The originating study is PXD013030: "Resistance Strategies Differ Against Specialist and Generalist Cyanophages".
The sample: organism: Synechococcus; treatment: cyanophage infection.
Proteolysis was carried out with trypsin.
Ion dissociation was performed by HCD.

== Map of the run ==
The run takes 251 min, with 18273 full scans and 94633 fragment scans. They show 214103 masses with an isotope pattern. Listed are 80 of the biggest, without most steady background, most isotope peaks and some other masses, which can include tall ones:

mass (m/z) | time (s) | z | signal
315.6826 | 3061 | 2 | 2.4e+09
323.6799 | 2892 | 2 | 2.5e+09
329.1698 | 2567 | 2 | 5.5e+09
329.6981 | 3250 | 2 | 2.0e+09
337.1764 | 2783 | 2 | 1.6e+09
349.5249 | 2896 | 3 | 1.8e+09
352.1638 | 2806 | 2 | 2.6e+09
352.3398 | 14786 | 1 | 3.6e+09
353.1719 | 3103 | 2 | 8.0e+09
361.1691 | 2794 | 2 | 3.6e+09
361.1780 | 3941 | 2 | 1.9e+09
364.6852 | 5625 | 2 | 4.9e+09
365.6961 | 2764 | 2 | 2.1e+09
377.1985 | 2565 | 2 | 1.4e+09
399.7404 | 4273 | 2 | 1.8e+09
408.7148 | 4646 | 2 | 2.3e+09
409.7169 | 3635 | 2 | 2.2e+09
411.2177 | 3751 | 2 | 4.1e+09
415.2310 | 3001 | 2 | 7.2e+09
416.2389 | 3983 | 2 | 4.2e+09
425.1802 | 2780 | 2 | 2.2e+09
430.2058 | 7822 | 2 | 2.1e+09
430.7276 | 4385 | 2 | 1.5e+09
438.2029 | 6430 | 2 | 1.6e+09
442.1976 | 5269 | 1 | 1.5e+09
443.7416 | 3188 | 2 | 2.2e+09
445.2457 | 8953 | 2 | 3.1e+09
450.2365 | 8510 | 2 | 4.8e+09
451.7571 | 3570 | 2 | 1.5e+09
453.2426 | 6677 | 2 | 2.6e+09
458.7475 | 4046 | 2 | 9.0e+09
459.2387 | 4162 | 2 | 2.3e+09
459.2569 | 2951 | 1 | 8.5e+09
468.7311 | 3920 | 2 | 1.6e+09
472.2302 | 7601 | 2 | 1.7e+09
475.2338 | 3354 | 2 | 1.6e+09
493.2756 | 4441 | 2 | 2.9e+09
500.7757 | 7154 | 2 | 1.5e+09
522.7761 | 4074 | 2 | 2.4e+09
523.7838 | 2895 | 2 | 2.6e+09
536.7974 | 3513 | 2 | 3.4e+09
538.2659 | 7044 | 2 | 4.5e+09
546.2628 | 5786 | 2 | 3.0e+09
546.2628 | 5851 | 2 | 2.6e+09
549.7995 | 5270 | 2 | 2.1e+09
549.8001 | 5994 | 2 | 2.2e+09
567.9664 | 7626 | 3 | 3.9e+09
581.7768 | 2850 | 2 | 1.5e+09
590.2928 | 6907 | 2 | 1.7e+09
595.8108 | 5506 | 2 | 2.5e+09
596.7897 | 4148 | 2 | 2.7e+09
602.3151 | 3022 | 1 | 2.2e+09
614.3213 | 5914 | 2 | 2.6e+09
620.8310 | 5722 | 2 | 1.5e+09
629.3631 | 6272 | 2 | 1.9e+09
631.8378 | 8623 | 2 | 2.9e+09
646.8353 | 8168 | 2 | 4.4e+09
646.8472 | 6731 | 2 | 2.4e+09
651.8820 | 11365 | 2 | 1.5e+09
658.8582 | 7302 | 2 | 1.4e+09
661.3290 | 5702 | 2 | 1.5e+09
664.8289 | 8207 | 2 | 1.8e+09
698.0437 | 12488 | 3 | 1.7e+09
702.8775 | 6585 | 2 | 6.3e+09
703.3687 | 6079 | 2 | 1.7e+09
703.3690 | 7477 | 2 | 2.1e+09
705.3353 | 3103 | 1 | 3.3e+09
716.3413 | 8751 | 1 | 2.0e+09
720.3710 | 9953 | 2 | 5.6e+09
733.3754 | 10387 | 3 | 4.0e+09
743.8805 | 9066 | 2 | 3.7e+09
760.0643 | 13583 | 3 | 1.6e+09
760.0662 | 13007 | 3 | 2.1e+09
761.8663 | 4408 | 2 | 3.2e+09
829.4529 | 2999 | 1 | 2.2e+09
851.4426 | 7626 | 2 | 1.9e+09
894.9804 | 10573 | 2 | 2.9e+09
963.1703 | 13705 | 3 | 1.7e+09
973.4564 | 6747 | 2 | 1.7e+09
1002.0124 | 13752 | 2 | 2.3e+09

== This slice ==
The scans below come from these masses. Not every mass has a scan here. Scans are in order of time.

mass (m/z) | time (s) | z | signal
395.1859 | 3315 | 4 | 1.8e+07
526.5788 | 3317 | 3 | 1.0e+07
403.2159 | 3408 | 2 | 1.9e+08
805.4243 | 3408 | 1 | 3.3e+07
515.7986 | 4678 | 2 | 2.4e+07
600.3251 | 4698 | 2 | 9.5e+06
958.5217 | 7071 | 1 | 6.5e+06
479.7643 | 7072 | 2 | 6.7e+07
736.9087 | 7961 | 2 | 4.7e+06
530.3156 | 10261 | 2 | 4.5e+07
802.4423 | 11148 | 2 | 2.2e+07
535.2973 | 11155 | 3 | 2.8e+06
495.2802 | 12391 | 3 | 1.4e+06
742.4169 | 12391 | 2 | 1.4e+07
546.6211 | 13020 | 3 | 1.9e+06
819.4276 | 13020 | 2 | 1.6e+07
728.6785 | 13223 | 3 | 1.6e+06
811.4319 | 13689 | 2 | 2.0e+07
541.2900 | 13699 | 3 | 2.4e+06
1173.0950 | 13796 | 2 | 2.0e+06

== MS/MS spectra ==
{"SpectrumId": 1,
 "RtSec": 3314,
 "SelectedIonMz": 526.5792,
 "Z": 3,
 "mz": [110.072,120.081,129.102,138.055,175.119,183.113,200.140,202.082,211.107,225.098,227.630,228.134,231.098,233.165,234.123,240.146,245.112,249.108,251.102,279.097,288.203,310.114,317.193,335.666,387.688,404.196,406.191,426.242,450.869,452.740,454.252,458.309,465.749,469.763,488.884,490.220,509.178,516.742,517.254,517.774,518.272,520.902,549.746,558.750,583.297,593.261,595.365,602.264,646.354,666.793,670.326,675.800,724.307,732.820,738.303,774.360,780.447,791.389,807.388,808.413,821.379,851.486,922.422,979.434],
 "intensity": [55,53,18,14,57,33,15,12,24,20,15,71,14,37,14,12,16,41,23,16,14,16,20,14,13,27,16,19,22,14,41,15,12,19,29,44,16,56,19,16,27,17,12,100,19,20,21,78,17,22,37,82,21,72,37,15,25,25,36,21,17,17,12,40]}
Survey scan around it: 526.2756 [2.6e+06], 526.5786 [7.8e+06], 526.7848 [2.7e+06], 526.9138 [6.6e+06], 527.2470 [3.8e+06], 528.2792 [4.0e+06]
Top candidate: LNFSHGDHSEHAAR, probability 99%
Peak annotations: 110.072 is imm(H), 120.081 is imm(F), 175.119 is y1+, 200.140 is a2+, 211.107 is b2-NH3+, 225.098 is internal SH, 227.630 is y4++, 228.134 is b2+, 310.114 is internal HGD, 317.193 is y3+, 335.666 is y6++, 404.196 is y7++, 450.869 is y12+++, 454.252 is y4+, 488.884 is y13+++, 490.220 is y9++, 520.902 is p-NH3+++, 549.746 is y10-H2O++, 558.750 is y10++, 583.297 is y5+, 593.261 is y11-H2O++, 602.264 is y11++, 666.793 is b12++, 670.326 is y6+, 675.800 is y12++, 724.307 is y13-NH3++, 732.820 is y13++, 807.388 is y7+, 979.434 is y9+

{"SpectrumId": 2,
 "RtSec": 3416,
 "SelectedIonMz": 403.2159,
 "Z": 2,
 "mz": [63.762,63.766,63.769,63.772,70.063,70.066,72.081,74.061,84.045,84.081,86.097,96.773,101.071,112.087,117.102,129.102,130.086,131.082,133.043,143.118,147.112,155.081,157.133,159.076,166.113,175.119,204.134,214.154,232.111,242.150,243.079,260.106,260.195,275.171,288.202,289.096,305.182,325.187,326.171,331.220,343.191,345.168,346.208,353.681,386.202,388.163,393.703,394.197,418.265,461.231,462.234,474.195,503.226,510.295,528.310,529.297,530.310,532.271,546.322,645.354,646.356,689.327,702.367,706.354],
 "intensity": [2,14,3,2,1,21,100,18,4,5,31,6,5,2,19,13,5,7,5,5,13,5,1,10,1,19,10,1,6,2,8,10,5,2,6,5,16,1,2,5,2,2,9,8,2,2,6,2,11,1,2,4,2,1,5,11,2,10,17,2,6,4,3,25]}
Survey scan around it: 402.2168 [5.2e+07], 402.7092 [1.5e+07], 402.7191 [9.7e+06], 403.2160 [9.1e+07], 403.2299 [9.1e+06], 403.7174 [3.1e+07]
Top candidate: VC(cam)QLTGK, probability 99%
Peak annotations: 72.081 is imm(V), 74.061 is imm(T), 84.045 is imm(Q-NH3), 84.081 is imm(K-NH3), 86.097 is imm(L/I), 101.071 is imm(Q), 129.102 is y1-H2O+, 130.086 is y1-NH3+, 131.082 is internal TG-CO, 133.043 is imm(C(cam)), 147.112 is y1+, 159.076 is internal TG, 204.134 is y2+, 214.154 is internal QL-CO, 232.111 is a2+, 242.150 is internal QL, 260.106 is b2+, 289.096 is internal C(cam)Q, 305.182 is y3+, 345.168 is y6-NH3++, 353.681 is y6++, 388.163 is b3+, 418.265 is y4+, 503.226 is internal C(cam)QLT, 528.310 is y5-H2O+, 529.297 is y5-NH3+, 546.322 is y5+, 689.327 is y6-NH3+, 706.354 is y6+

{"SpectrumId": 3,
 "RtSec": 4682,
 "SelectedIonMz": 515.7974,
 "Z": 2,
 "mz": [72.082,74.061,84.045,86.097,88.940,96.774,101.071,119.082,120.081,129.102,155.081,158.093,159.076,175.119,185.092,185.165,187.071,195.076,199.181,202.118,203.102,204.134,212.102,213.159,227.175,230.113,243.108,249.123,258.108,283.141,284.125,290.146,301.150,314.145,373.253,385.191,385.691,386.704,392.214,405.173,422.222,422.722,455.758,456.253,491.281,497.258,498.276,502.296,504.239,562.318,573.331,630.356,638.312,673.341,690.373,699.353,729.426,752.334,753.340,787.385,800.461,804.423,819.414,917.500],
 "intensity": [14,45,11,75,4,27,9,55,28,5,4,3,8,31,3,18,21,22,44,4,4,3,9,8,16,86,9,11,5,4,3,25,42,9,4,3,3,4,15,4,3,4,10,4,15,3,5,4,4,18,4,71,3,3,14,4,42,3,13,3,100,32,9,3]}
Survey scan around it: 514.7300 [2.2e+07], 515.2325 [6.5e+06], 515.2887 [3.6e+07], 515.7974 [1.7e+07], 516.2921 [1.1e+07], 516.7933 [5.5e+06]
Top candidate: LLNQAVSTGK, probability 99%
Peak annotations: 72.082 is imm(V), 74.061 is imm(T), 84.045 is imm(Q-NH3), 86.097 is imm(L/I), 101.071 is imm(Q), 129.102 is y1-H2O+, 199.181 is a2+, 204.134 is y2+, 227.175 is b2+, 314.145 is internal NQA, 392.214 is y4+, 491.281 is y5+, 562.318 is y6+, 690.373 is y7+, 787.385 is y8-NH3+, 804.423 is y8+, 917.500 is y9+

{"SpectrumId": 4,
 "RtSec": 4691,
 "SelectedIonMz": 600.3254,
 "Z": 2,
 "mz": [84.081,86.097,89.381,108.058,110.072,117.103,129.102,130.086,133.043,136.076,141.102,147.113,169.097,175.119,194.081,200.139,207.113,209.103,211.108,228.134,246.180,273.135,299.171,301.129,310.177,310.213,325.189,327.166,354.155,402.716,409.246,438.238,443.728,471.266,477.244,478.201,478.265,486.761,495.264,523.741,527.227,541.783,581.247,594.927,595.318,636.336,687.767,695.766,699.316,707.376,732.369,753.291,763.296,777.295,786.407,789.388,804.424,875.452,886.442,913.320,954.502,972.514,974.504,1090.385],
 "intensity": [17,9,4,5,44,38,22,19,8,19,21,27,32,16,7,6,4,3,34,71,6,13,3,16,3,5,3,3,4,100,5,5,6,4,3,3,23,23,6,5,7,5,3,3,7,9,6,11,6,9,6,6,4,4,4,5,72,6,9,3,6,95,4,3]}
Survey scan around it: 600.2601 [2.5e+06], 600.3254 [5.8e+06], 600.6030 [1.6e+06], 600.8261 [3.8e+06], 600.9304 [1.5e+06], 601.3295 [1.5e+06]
Top candidate: VQPAPAGTPAYK, probability 99%
Peak annotations: 84.081 is imm(K-NH3), 129.102 is y1-H2O+, 130.086 is y1-NH3+, 136.076 is imm(Y), 141.102 is internal PA-CO, 147.113 is y1+, 169.097 is internal PA, 200.139 is a2+, 211.108 is b2-NH3+, 228.134 is b2+, 310.177 is y2+, 325.189 is b3+, 327.166 is internal PAGT, 402.716 is y8++, 438.238 is y9++, 478.265 is y4+, 486.761 is y10++, 541.783 is y11-H2O++, 636.336 is y6+, 707.376 is y7+, 786.407 is y8-H2O+, 804.424 is y8+, 875.452 is y9+, 954.502 is y10-H2O+, 972.514 is y10+

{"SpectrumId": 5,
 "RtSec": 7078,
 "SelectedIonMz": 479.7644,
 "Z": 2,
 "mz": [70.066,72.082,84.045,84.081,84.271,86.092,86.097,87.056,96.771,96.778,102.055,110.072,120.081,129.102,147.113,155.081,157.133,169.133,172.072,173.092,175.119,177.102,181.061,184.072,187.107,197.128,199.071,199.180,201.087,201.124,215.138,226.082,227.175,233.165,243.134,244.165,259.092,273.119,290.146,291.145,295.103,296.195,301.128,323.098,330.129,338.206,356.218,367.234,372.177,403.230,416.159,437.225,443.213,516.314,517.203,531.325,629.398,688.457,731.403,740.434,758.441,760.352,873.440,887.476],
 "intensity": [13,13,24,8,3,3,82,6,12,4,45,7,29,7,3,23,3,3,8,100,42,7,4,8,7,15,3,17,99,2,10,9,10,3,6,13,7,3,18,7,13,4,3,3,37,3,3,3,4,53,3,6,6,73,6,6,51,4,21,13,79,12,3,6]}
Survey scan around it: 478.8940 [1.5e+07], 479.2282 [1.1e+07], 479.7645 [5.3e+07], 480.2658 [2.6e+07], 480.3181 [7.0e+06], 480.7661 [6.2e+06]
Top candidate: AEELLIDR, probability 99%
Peak annotations: 84.045 is imm(E-H2O), 86.097 is imm(L/I), 102.055 is imm(E), 173.092 is a2+, 175.119 is y1+, 199.180 is internal LL-CO, 201.087 is b2+, 215.138 is internal EL-CO, 227.175 is internal LL, 243.134 is internal EL, 259.092 is internal EE, 273.119 is y2-NH3+, 290.146 is y2+, 330.129 is b3+, 338.206 is internal ELL-H2O, 356.218 is internal ELL, 372.177 is internal EEL, 403.230 is y3+, 443.213 is b4+, 516.314 is y4+, 629.398 is y5+, 740.434 is y6-H2O+, 758.441 is y6+, 887.476 is y7+

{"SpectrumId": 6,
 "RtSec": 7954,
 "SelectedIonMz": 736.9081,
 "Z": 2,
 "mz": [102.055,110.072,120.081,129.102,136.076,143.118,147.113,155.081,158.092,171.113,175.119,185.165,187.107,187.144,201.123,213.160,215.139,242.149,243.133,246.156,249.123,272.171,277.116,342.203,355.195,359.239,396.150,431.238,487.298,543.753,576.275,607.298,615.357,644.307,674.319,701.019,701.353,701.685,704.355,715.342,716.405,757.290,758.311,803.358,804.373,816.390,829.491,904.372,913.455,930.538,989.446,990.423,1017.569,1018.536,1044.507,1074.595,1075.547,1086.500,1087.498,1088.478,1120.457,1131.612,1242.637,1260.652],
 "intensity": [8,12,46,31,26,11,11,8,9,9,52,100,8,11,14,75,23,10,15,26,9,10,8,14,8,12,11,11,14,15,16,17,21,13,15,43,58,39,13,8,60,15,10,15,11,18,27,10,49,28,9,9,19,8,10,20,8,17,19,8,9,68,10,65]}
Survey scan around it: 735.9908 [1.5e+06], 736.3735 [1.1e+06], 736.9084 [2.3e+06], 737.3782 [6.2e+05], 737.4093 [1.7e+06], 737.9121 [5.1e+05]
Top candidate: VLEGGSTLTQQIAR, probability 99%
Peak annotations: 102.055 is imm(E), 158.092 is y1-NH3+, 175.119 is y1+, 185.165 is a2+, 187.144 is internal TL-CO, 213.160 is b2+, 215.139 is internal TL, 242.149 is internal QI, 243.133 is internal LE, 246.156 is y2+, 342.203 is b3+, 359.239 is y3+, 487.298 is y4+, 615.357 is y5+, 716.405 is y6+, 829.491 is y7+, 930.538 is y8+, 1017.569 is y9+, 1074.595 is y10+, 1131.612 is y11+, 1242.637 is y12-H2O+, 1260.652 is y12+

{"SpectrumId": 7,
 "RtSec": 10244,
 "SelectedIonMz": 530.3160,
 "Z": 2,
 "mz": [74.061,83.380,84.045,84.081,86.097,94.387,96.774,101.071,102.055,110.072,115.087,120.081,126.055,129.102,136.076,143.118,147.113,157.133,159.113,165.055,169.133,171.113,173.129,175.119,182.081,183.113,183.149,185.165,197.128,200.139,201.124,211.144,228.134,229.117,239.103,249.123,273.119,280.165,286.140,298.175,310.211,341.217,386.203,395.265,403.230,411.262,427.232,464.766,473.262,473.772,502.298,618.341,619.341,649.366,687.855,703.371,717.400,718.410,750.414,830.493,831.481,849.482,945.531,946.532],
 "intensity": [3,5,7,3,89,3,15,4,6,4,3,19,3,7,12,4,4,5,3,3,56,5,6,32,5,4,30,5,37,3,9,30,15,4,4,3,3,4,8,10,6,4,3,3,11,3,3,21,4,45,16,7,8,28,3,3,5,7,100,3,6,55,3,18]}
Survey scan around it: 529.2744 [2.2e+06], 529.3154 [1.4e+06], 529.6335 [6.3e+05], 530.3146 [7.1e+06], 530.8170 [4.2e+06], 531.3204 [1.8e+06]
Top candidate: LPVTFVLDR, probability 99%
Peak annotations: 74.061 is imm(T), 86.097 is imm(L/I), 120.081 is imm(F), 169.133 is internal PV-CO, 173.129 is internal VT-CO, 175.119 is y1+, 183.113 is internal VT-H2O, 183.149 is a2+, 197.128 is internal PV, 201.124 is internal VT, 211.144 is b2+, 229.117 is internal LD, 249.123 is internal TF, 273.119 is y2-NH3+, 280.165 is internal PVT-H2O, 298.175 is internal PVT, 310.211 is b3+, 386.203 is y3-NH3+, 403.230 is y3+, 411.262 is b4+, 464.766 is y8-H2O++, 473.772 is y8++, 502.298 is y4+, 649.366 is y5+, 750.414 is y6+, 849.482 is y7+, 946.532 is y8+

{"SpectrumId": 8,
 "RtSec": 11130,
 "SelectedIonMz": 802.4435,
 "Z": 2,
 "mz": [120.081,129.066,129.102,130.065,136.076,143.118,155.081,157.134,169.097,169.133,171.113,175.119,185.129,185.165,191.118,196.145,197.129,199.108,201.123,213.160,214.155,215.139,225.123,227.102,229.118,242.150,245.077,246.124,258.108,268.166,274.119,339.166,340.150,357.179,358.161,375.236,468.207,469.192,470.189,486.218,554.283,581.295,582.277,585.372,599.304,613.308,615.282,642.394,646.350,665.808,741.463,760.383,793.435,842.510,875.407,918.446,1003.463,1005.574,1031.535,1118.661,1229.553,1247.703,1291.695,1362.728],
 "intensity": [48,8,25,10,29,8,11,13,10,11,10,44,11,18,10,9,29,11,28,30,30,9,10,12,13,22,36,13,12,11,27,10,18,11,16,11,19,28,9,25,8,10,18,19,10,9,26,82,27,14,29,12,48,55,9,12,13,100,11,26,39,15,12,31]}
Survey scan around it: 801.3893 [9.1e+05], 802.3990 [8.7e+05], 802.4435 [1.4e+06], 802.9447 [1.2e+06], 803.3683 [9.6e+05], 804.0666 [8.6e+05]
Top candidate: QLDEIYTVGPISIR, probability 99%
Peak annotations: 136.076 is imm(Y), 155.081 is internal GP, 175.119 is y1+, 201.123 is internal TV, 214.155 is a2+, 225.123 is b2-NH3+, 229.118 is internal LD, 242.150 is b2+, 245.077 is internal DE, 268.166 is internal GPI, 339.166 is b3-H2O+, 340.150 is b3-NH3+, 357.179 is b3+, 358.161 is internal LDE, 375.236 is y3+, 468.207 is b4-H2O+, 469.192 is b4-NH3+, 486.218 is b4+, 581.295 is b5-H2O+, 582.277 is b5-NH3+, 585.372 is y5+, 599.304 is b5+, 642.394 is y6+, 741.463 is y7+, 793.435 is p-H2O++, 842.510 is y8+, 1005.574 is y9+, 1118.661 is y10+, 1247.703 is y11+, 1362.728 is y12+

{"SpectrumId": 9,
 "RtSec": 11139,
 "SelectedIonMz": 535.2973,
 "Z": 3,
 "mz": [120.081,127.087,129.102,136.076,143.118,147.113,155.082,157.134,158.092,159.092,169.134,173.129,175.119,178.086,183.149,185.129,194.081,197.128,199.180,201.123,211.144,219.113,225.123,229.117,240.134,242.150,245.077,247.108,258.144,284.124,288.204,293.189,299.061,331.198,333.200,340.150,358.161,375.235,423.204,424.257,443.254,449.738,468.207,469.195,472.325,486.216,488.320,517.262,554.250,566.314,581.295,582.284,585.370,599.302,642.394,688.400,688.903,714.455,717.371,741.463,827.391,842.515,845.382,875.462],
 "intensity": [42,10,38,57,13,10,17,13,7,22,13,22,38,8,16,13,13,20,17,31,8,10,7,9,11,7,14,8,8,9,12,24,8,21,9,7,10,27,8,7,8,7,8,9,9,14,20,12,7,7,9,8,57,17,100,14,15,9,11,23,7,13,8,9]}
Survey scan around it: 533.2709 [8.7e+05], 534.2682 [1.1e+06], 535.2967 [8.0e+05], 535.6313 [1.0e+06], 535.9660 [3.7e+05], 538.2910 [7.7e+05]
Same neutral mass as scan 8, at another charge and at about the same time. The peaks in common include scan 8's b4+, b5+, y1+, y3+, y5+, y6+, y7+ and y8+.
Top candidate: QLDEIYTVGPISIR, probability 99%
Peak annotations: 127.087 is internal GP-CO, 136.076 is imm(Y), 155.082 is internal GP, 158.092 is y1-NH3+, 173.129 is internal TV-CO, 175.119 is y1+, 183.149 is internal PI-CO, 201.123 is internal TV, 211.144 is internal PI, 225.123 is b2-NH3+, 229.117 is internal LD, 240.134 is internal TVG-H2O, 242.150 is b2+, 245.077 is internal DE, 258.144 is internal TVG, 288.204 is y2+, 293.189 is y5++, 340.150 is b3-NH3+, 358.161 is internal LDE, 375.235 is y3+, 468.207 is b4-H2O+, 469.195 is b4-NH3+, 486.216 is b4+, 488.320 is y4+, 581.295 is b5-H2O+, 585.370 is y5+, 599.302 is b5+, 642.394 is y6+, 741.463 is y7+, 842.515 is y8+

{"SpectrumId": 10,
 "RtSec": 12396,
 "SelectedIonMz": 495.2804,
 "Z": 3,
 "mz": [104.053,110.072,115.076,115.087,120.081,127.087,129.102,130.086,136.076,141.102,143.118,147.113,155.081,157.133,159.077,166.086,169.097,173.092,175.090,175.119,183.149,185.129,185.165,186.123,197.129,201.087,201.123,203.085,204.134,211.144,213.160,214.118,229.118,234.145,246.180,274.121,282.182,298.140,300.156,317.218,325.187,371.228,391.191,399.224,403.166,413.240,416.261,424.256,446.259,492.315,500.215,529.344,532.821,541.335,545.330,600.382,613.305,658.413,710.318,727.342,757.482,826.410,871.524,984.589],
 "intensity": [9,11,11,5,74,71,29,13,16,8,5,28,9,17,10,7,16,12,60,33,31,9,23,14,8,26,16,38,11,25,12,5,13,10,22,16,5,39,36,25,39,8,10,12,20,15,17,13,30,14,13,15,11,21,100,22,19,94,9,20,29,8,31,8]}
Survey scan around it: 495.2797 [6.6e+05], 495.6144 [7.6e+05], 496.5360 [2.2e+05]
Top candidate: AMAEPLNVIVEAVK, probability 99%
Peak annotations: 104.053 is imm(M), 129.102 is y1-H2O+, 130.086 is y1-NH3+, 147.113 is y1+, 173.092 is internal AE-CO, 175.090 is a2+, 183.149 is internal PL-CO, 185.165 is internal VI-CO, 186.123 is internal NV-CO, 201.087 is internal AE, 201.123 is internal VE-CO, 203.085 is b2+, 211.144 is internal PL, 213.160 is internal VI, 214.118 is internal NV, 229.118 is internal VE, 246.180 is y2+, 274.121 is b3+, 298.140 is internal AEP, 300.156 is internal VEA, 317.218 is y3+, 325.187 is internal PLN, 399.224 is internal VEAV, 403.166 is b4+, 413.240 is internal IVEA, 424.256 is internal PLNV, 446.259 is y4+, 500.215 is b5+, 532.821 is y10-NH3++, 541.335 is y10++, 545.330 is y5+, 613.305 is b6+, 658.413 is y6+, 710.318 is b7-NH3+, 727.342 is b7+, 757.482 is y7+, 826.410 is b8+, 871.524 is y8+

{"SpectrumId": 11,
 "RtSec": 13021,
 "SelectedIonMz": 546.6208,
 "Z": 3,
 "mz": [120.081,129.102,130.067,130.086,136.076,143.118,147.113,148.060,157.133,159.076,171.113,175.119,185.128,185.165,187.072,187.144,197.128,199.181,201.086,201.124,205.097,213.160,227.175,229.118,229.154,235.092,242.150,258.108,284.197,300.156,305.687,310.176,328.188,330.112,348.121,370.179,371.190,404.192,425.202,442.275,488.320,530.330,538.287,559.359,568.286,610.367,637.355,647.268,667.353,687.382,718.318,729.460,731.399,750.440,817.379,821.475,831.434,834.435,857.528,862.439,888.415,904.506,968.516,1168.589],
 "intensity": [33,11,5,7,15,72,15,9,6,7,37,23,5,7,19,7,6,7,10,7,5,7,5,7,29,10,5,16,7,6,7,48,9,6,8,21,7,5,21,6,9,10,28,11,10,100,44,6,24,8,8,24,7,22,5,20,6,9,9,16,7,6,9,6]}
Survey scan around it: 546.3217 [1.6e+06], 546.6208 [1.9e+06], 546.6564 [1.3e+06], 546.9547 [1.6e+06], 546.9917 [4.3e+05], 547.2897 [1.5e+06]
Top candidate: GLLGEAEM(ox)ALVLDYK, probability 99%
Peak annotations: 129.102 is y1-H2O+, 130.086 is y1-NH3+, 136.076 is imm(Y), 143.118 is a2+, 147.113 is y1+, 171.113 is b2+, 258.108 is internal GEA, 284.197 is b3+, 300.156 is internal LGE, 310.176 is y2+, 328.188 is internal VLD, 330.112 is internal AEM(ox)-H2O, 348.121 is internal AEM(ox), 371.190 is internal LGEA, 425.202 is y3+, 538.287 is y4+, 637.355 is y5+, 750.440 is y6+, 817.379 is b8+, 821.475 is y7+, 888.415 is b9+, 968.516 is y8+, 1168.589 is y10+

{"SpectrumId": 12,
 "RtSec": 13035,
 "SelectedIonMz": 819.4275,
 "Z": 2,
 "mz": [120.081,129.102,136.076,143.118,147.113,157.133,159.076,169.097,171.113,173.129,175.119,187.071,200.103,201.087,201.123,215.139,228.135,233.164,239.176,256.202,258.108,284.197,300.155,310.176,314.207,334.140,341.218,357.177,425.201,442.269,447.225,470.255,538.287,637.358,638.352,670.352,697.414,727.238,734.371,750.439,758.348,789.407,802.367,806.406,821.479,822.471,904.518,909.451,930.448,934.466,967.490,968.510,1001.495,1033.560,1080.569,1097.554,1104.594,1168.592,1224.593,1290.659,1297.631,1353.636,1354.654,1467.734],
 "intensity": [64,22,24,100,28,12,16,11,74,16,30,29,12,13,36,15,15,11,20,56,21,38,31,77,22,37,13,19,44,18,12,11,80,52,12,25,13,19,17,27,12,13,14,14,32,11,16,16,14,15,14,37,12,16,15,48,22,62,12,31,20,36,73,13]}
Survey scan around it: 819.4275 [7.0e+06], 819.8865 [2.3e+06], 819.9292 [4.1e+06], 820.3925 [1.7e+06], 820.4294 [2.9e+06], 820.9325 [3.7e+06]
The same neutral mass as scan 11, in a different charge state and at about the same time. Recurring here: that scan's y2+, y3+, y4+, y5+, y6+, y7+, y8+ and y10+.
Top candidate: GLLGEAEM(ox)ALVLDYK, probability 99%
Peak annotations: 129.102 is y1-H2O+, 136.076 is imm(Y), 143.118 is a2+, 147.113 is y1+, 159.076 is internal GE-CO, 171.113 is b2+, 187.071 is internal GE, 201.087 is internal EA, 256.202 is a3+, 258.108 is internal GEA, 284.197 is b3+, 300.155 is internal LGE, 310.176 is y2+, 341.218 is b4+, 425.201 is y3+, 442.269 is a5+, 470.255 is b5+, 538.287 is y4+, 637.358 is y5+, 734.371 is y13++, 750.439 is y6+, 821.479 is y7+, 904.518 is y8-CH4SO+, 968.510 is y8+, 1001.495 is b10+, 1033.560 is y9-CH4SO+, 1097.554 is y9+, 1104.594 is y10-CH4SO+, 1168.592 is y10+, 1290.659 is y12-CH4SO+, 1297.631 is y11+, 1354.654 is y12+, 1467.734 is y13+

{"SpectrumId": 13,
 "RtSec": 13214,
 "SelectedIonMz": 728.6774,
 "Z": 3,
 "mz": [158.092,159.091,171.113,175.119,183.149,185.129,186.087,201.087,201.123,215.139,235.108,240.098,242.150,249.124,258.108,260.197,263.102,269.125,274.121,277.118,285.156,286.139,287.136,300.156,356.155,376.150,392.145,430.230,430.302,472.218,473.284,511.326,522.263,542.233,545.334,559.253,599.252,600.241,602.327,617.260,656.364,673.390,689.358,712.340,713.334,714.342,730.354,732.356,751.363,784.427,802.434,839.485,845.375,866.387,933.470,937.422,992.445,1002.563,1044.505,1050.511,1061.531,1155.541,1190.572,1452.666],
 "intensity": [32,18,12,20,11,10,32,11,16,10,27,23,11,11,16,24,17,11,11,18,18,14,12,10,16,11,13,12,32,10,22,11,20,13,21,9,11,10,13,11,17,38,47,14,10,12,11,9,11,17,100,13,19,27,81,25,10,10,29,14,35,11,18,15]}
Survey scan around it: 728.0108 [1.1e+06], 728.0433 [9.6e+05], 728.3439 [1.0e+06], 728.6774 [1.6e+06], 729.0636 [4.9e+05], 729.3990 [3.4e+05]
Top candidate: NATSWGIDFEQMEQDGLLK as its M+2 isotope, probability 99%
Peak annotations: 158.092 is a2+, 159.091 is imm(W), 171.113 is internal GI, 186.087 is b2+, 235.108 is internal DF-CO, 240.098 is internal EQ-H2O, 249.124 is internal FE-CO, 258.108 is internal EQ, 260.197 is y2+, 263.102 is internal DF, 269.125 is b3-H2O+, 274.121 is internal SW, 277.118 is internal FE, 286.139 is internal GID, 287.136 is b3+, 356.155 is b4-H2O+, 392.145 is internal DFE, 430.302 is y4+, 472.218 is internal WGID, 522.263 is y9-H2O++, 542.233 is b5-H2O+, 545.334 is y5+, 599.252 is b6-H2O+, 600.241 is b6-NH3+, 656.364 is y6-NH3+, 673.390 is y6+, 712.340 is b7-H2O+, 730.354 is b7+, 784.427 is y7-H2O+, 802.434 is y7+, 845.375 is b8+, 933.470 is y8+, 992.445 is b9+, 1044.505 is y9-NH3+, 1061.531 is y9+, 1190.572 is y10+, 1452.666 is y12+

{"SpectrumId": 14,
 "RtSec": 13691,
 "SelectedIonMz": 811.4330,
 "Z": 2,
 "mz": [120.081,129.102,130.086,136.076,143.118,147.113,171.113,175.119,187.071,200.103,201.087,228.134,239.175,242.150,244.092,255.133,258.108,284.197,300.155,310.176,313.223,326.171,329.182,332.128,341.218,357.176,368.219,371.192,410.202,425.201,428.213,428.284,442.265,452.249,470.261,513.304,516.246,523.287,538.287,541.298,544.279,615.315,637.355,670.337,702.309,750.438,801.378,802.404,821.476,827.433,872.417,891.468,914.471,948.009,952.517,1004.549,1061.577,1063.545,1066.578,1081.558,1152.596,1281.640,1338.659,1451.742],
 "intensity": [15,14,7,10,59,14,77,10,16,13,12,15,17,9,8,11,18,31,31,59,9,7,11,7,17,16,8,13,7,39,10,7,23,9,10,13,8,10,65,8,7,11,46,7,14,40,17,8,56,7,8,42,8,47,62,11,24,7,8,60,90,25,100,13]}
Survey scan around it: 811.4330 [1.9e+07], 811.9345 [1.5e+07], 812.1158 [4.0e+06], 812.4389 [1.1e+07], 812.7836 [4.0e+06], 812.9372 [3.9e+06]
Against scan 12, this peptide measures about 15.99 Da lighter. The peaks in common include that scan's b5+, y1+, y2+, y3+, y4+, y5+, y6+ and y7+. Moved by the same mass: that scan's y8+ to 952.517, y9+ to 1081.558, y10+ to 1152.596, y11+ to 1281.640, y12+ to 1338.659.
Top candidate: GLLGEAEMALVLDYK, probability 99%
Peak annotations: 129.102 is y1-H2O+, 130.086 is y1-NH3+, 136.076 is imm(Y), 143.118 is a2+, 147.113 is y1+, 171.113 is b2+, 187.071 is internal GE, 201.087 is internal EA, 258.108 is internal GEA, 284.197 is b3+, 300.155 is internal LGE, 310.176 is y2+, 313.223 is a4+, 332.128 is internal AEM, 341.218 is b4+, 371.192 is internal LGEA, 425.201 is y3+, 442.265 is a5+, 452.249 is b5-H2O+, 470.261 is b5+, 513.304 is a6+, 523.287 is b6-H2O+, 538.287 is y4+, 541.298 is b6+, 637.355 is y5+, 670.337 is b7+, 750.438 is y6+, 801.378 is b8+, 821.476 is y7+, 872.417 is b9+, 952.517 is y8+, 1063.545 is y9-H2O+, 1081.558 is y9+, 1152.596 is y10+, 1281.640 is y11+, 1338.659 is y12+, 1451.742 is y13+

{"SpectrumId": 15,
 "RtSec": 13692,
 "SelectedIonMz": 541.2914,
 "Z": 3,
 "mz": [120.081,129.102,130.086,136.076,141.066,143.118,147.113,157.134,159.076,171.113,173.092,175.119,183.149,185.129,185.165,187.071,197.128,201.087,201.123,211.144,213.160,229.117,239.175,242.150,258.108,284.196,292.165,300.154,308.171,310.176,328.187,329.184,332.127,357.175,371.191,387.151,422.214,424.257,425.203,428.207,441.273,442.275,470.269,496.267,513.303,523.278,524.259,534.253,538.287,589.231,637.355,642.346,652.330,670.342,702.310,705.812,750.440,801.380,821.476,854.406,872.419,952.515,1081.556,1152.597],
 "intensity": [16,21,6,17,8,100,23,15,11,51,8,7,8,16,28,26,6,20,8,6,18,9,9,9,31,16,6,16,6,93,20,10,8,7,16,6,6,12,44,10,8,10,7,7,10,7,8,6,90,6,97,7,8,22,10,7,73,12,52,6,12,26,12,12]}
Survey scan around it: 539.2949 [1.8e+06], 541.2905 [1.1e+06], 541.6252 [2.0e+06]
Same neutral mass as scan 14, in a different charge state and at about the same time. The peaks in common include that scan's y3+, y4+, y5+, y6+, y7+, y8+, y9+ and y10+.
Top candidate: GLLGEAEMALVLDYK, probability 99%
Peak annotations: 129.102 is y1-H2O+, 130.086 is y1-NH3+, 136.076 is imm(Y), 143.118 is a2+, 147.113 is y1+, 157.134 is internal AL-CO, 159.076 is internal GE-CO, 171.113 is b2+, 173.092 is internal EA-CO, 185.129 is internal AL, 185.165 is internal LV-CO, 187.071 is internal GE, 201.087 is internal EA, 201.123 is internal LD-CO, 213.160 is internal LV, 229.117 is internal LD, 258.108 is internal GEA, 284.196 is b3+, 292.165 is y2-H2O+, 300.154 is internal LGE, 310.176 is y2+, 328.187 is internal VLD, 332.127 is internal AEM, 371.191 is internal LGEA, 387.151 is internal GEAE, 425.203 is y3+, 441.273 is internal LVLD, 538.287 is y4+, 637.355 is y5+, 642.346 is a7+, 652.330 is b7-H2O+, 670.342 is b7+, 750.440 is y6+, 801.380 is b8+, 821.476 is y7+, 854.406 is b9-H2O+, 872.419 is b9+, 952.515 is y8+, 1081.556 is y9+, 1152.597 is y10+

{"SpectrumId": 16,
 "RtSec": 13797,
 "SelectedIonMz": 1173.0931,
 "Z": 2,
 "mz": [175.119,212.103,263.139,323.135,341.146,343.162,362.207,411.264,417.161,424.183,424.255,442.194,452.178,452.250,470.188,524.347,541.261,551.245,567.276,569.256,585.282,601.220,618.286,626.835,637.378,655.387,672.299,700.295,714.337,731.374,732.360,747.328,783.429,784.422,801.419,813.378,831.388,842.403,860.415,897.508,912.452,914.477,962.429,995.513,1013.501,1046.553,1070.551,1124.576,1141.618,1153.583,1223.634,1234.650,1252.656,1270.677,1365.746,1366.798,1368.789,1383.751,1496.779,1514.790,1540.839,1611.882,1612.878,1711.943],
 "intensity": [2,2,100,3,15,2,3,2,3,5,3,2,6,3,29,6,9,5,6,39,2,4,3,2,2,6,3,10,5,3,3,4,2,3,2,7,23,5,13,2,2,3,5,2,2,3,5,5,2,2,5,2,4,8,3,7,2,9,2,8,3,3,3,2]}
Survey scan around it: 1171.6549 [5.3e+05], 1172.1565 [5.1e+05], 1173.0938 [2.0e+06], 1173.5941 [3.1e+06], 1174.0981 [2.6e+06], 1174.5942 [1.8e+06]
Top candidate: ELGGIDFQPITVLMPGGEEVPF, probability 90%
Peak annotations: 212.103 is internal PGG, 263.139 is y2+, 341.146 is internal PGGE, 343.162 is internal GGID, 362.207 is y3+, 452.250 is b5-H2O+, 470.188 is internal PGGEE, 524.347 is internal PITVL, 567.276 is b6-H2O+, 569.256 is internal PGGEEV, 585.282 is b6+, 655.387 is internal PITVLM, 732.360 is b7+, 813.378 is y8-H2O+, 831.388 is y8+, 842.403 is b8-H2O+, 860.415 is b8+, 962.429 is y9+, 1070.551 is b10+, 1153.583 is b11-H2O+, 1252.656 is b12-H2O+, 1270.677 is b12+, 1365.746 is b13-H2O+, 1383.751 is b13+, 1496.779 is b14-H2O+, 1514.790 is b14+

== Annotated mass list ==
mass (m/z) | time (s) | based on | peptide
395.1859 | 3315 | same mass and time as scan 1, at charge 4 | LNFSHGDHSEHAAR
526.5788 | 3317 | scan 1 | LNFSHGDHSEHAAR
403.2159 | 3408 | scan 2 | VC(cam)QLTGK
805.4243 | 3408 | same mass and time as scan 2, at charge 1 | VC(cam)QLTGK
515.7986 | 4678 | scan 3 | LLNQAVSTGK
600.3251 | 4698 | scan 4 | VQPAPAGTPAYK
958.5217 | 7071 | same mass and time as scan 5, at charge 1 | AEELLIDR
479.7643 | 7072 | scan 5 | AEELLIDR
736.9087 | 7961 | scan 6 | VLEGGSTLTQQIAR
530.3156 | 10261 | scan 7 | LPVTFVLDR
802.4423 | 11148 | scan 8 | QLDEIYTVGPISIR
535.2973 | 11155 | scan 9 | QLDEIYTVGPISIR
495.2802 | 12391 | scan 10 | AMAEPLNVIVEAVK
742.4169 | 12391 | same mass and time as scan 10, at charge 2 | AMAEPLNVIVEAVK
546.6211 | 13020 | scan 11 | GLLGEAEM(ox)ALVLDYK
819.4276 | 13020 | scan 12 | GLLGEAEM(ox)ALVLDYK
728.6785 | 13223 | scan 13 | NATSWGIDFEQMEQDGLLK as its M+2 isotope
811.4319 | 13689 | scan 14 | GLLGEAEMALVLDYK
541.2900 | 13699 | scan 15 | GLLGEAEMALVLDYK
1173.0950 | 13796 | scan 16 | ELGGIDFQPITVLMPGGEEVPF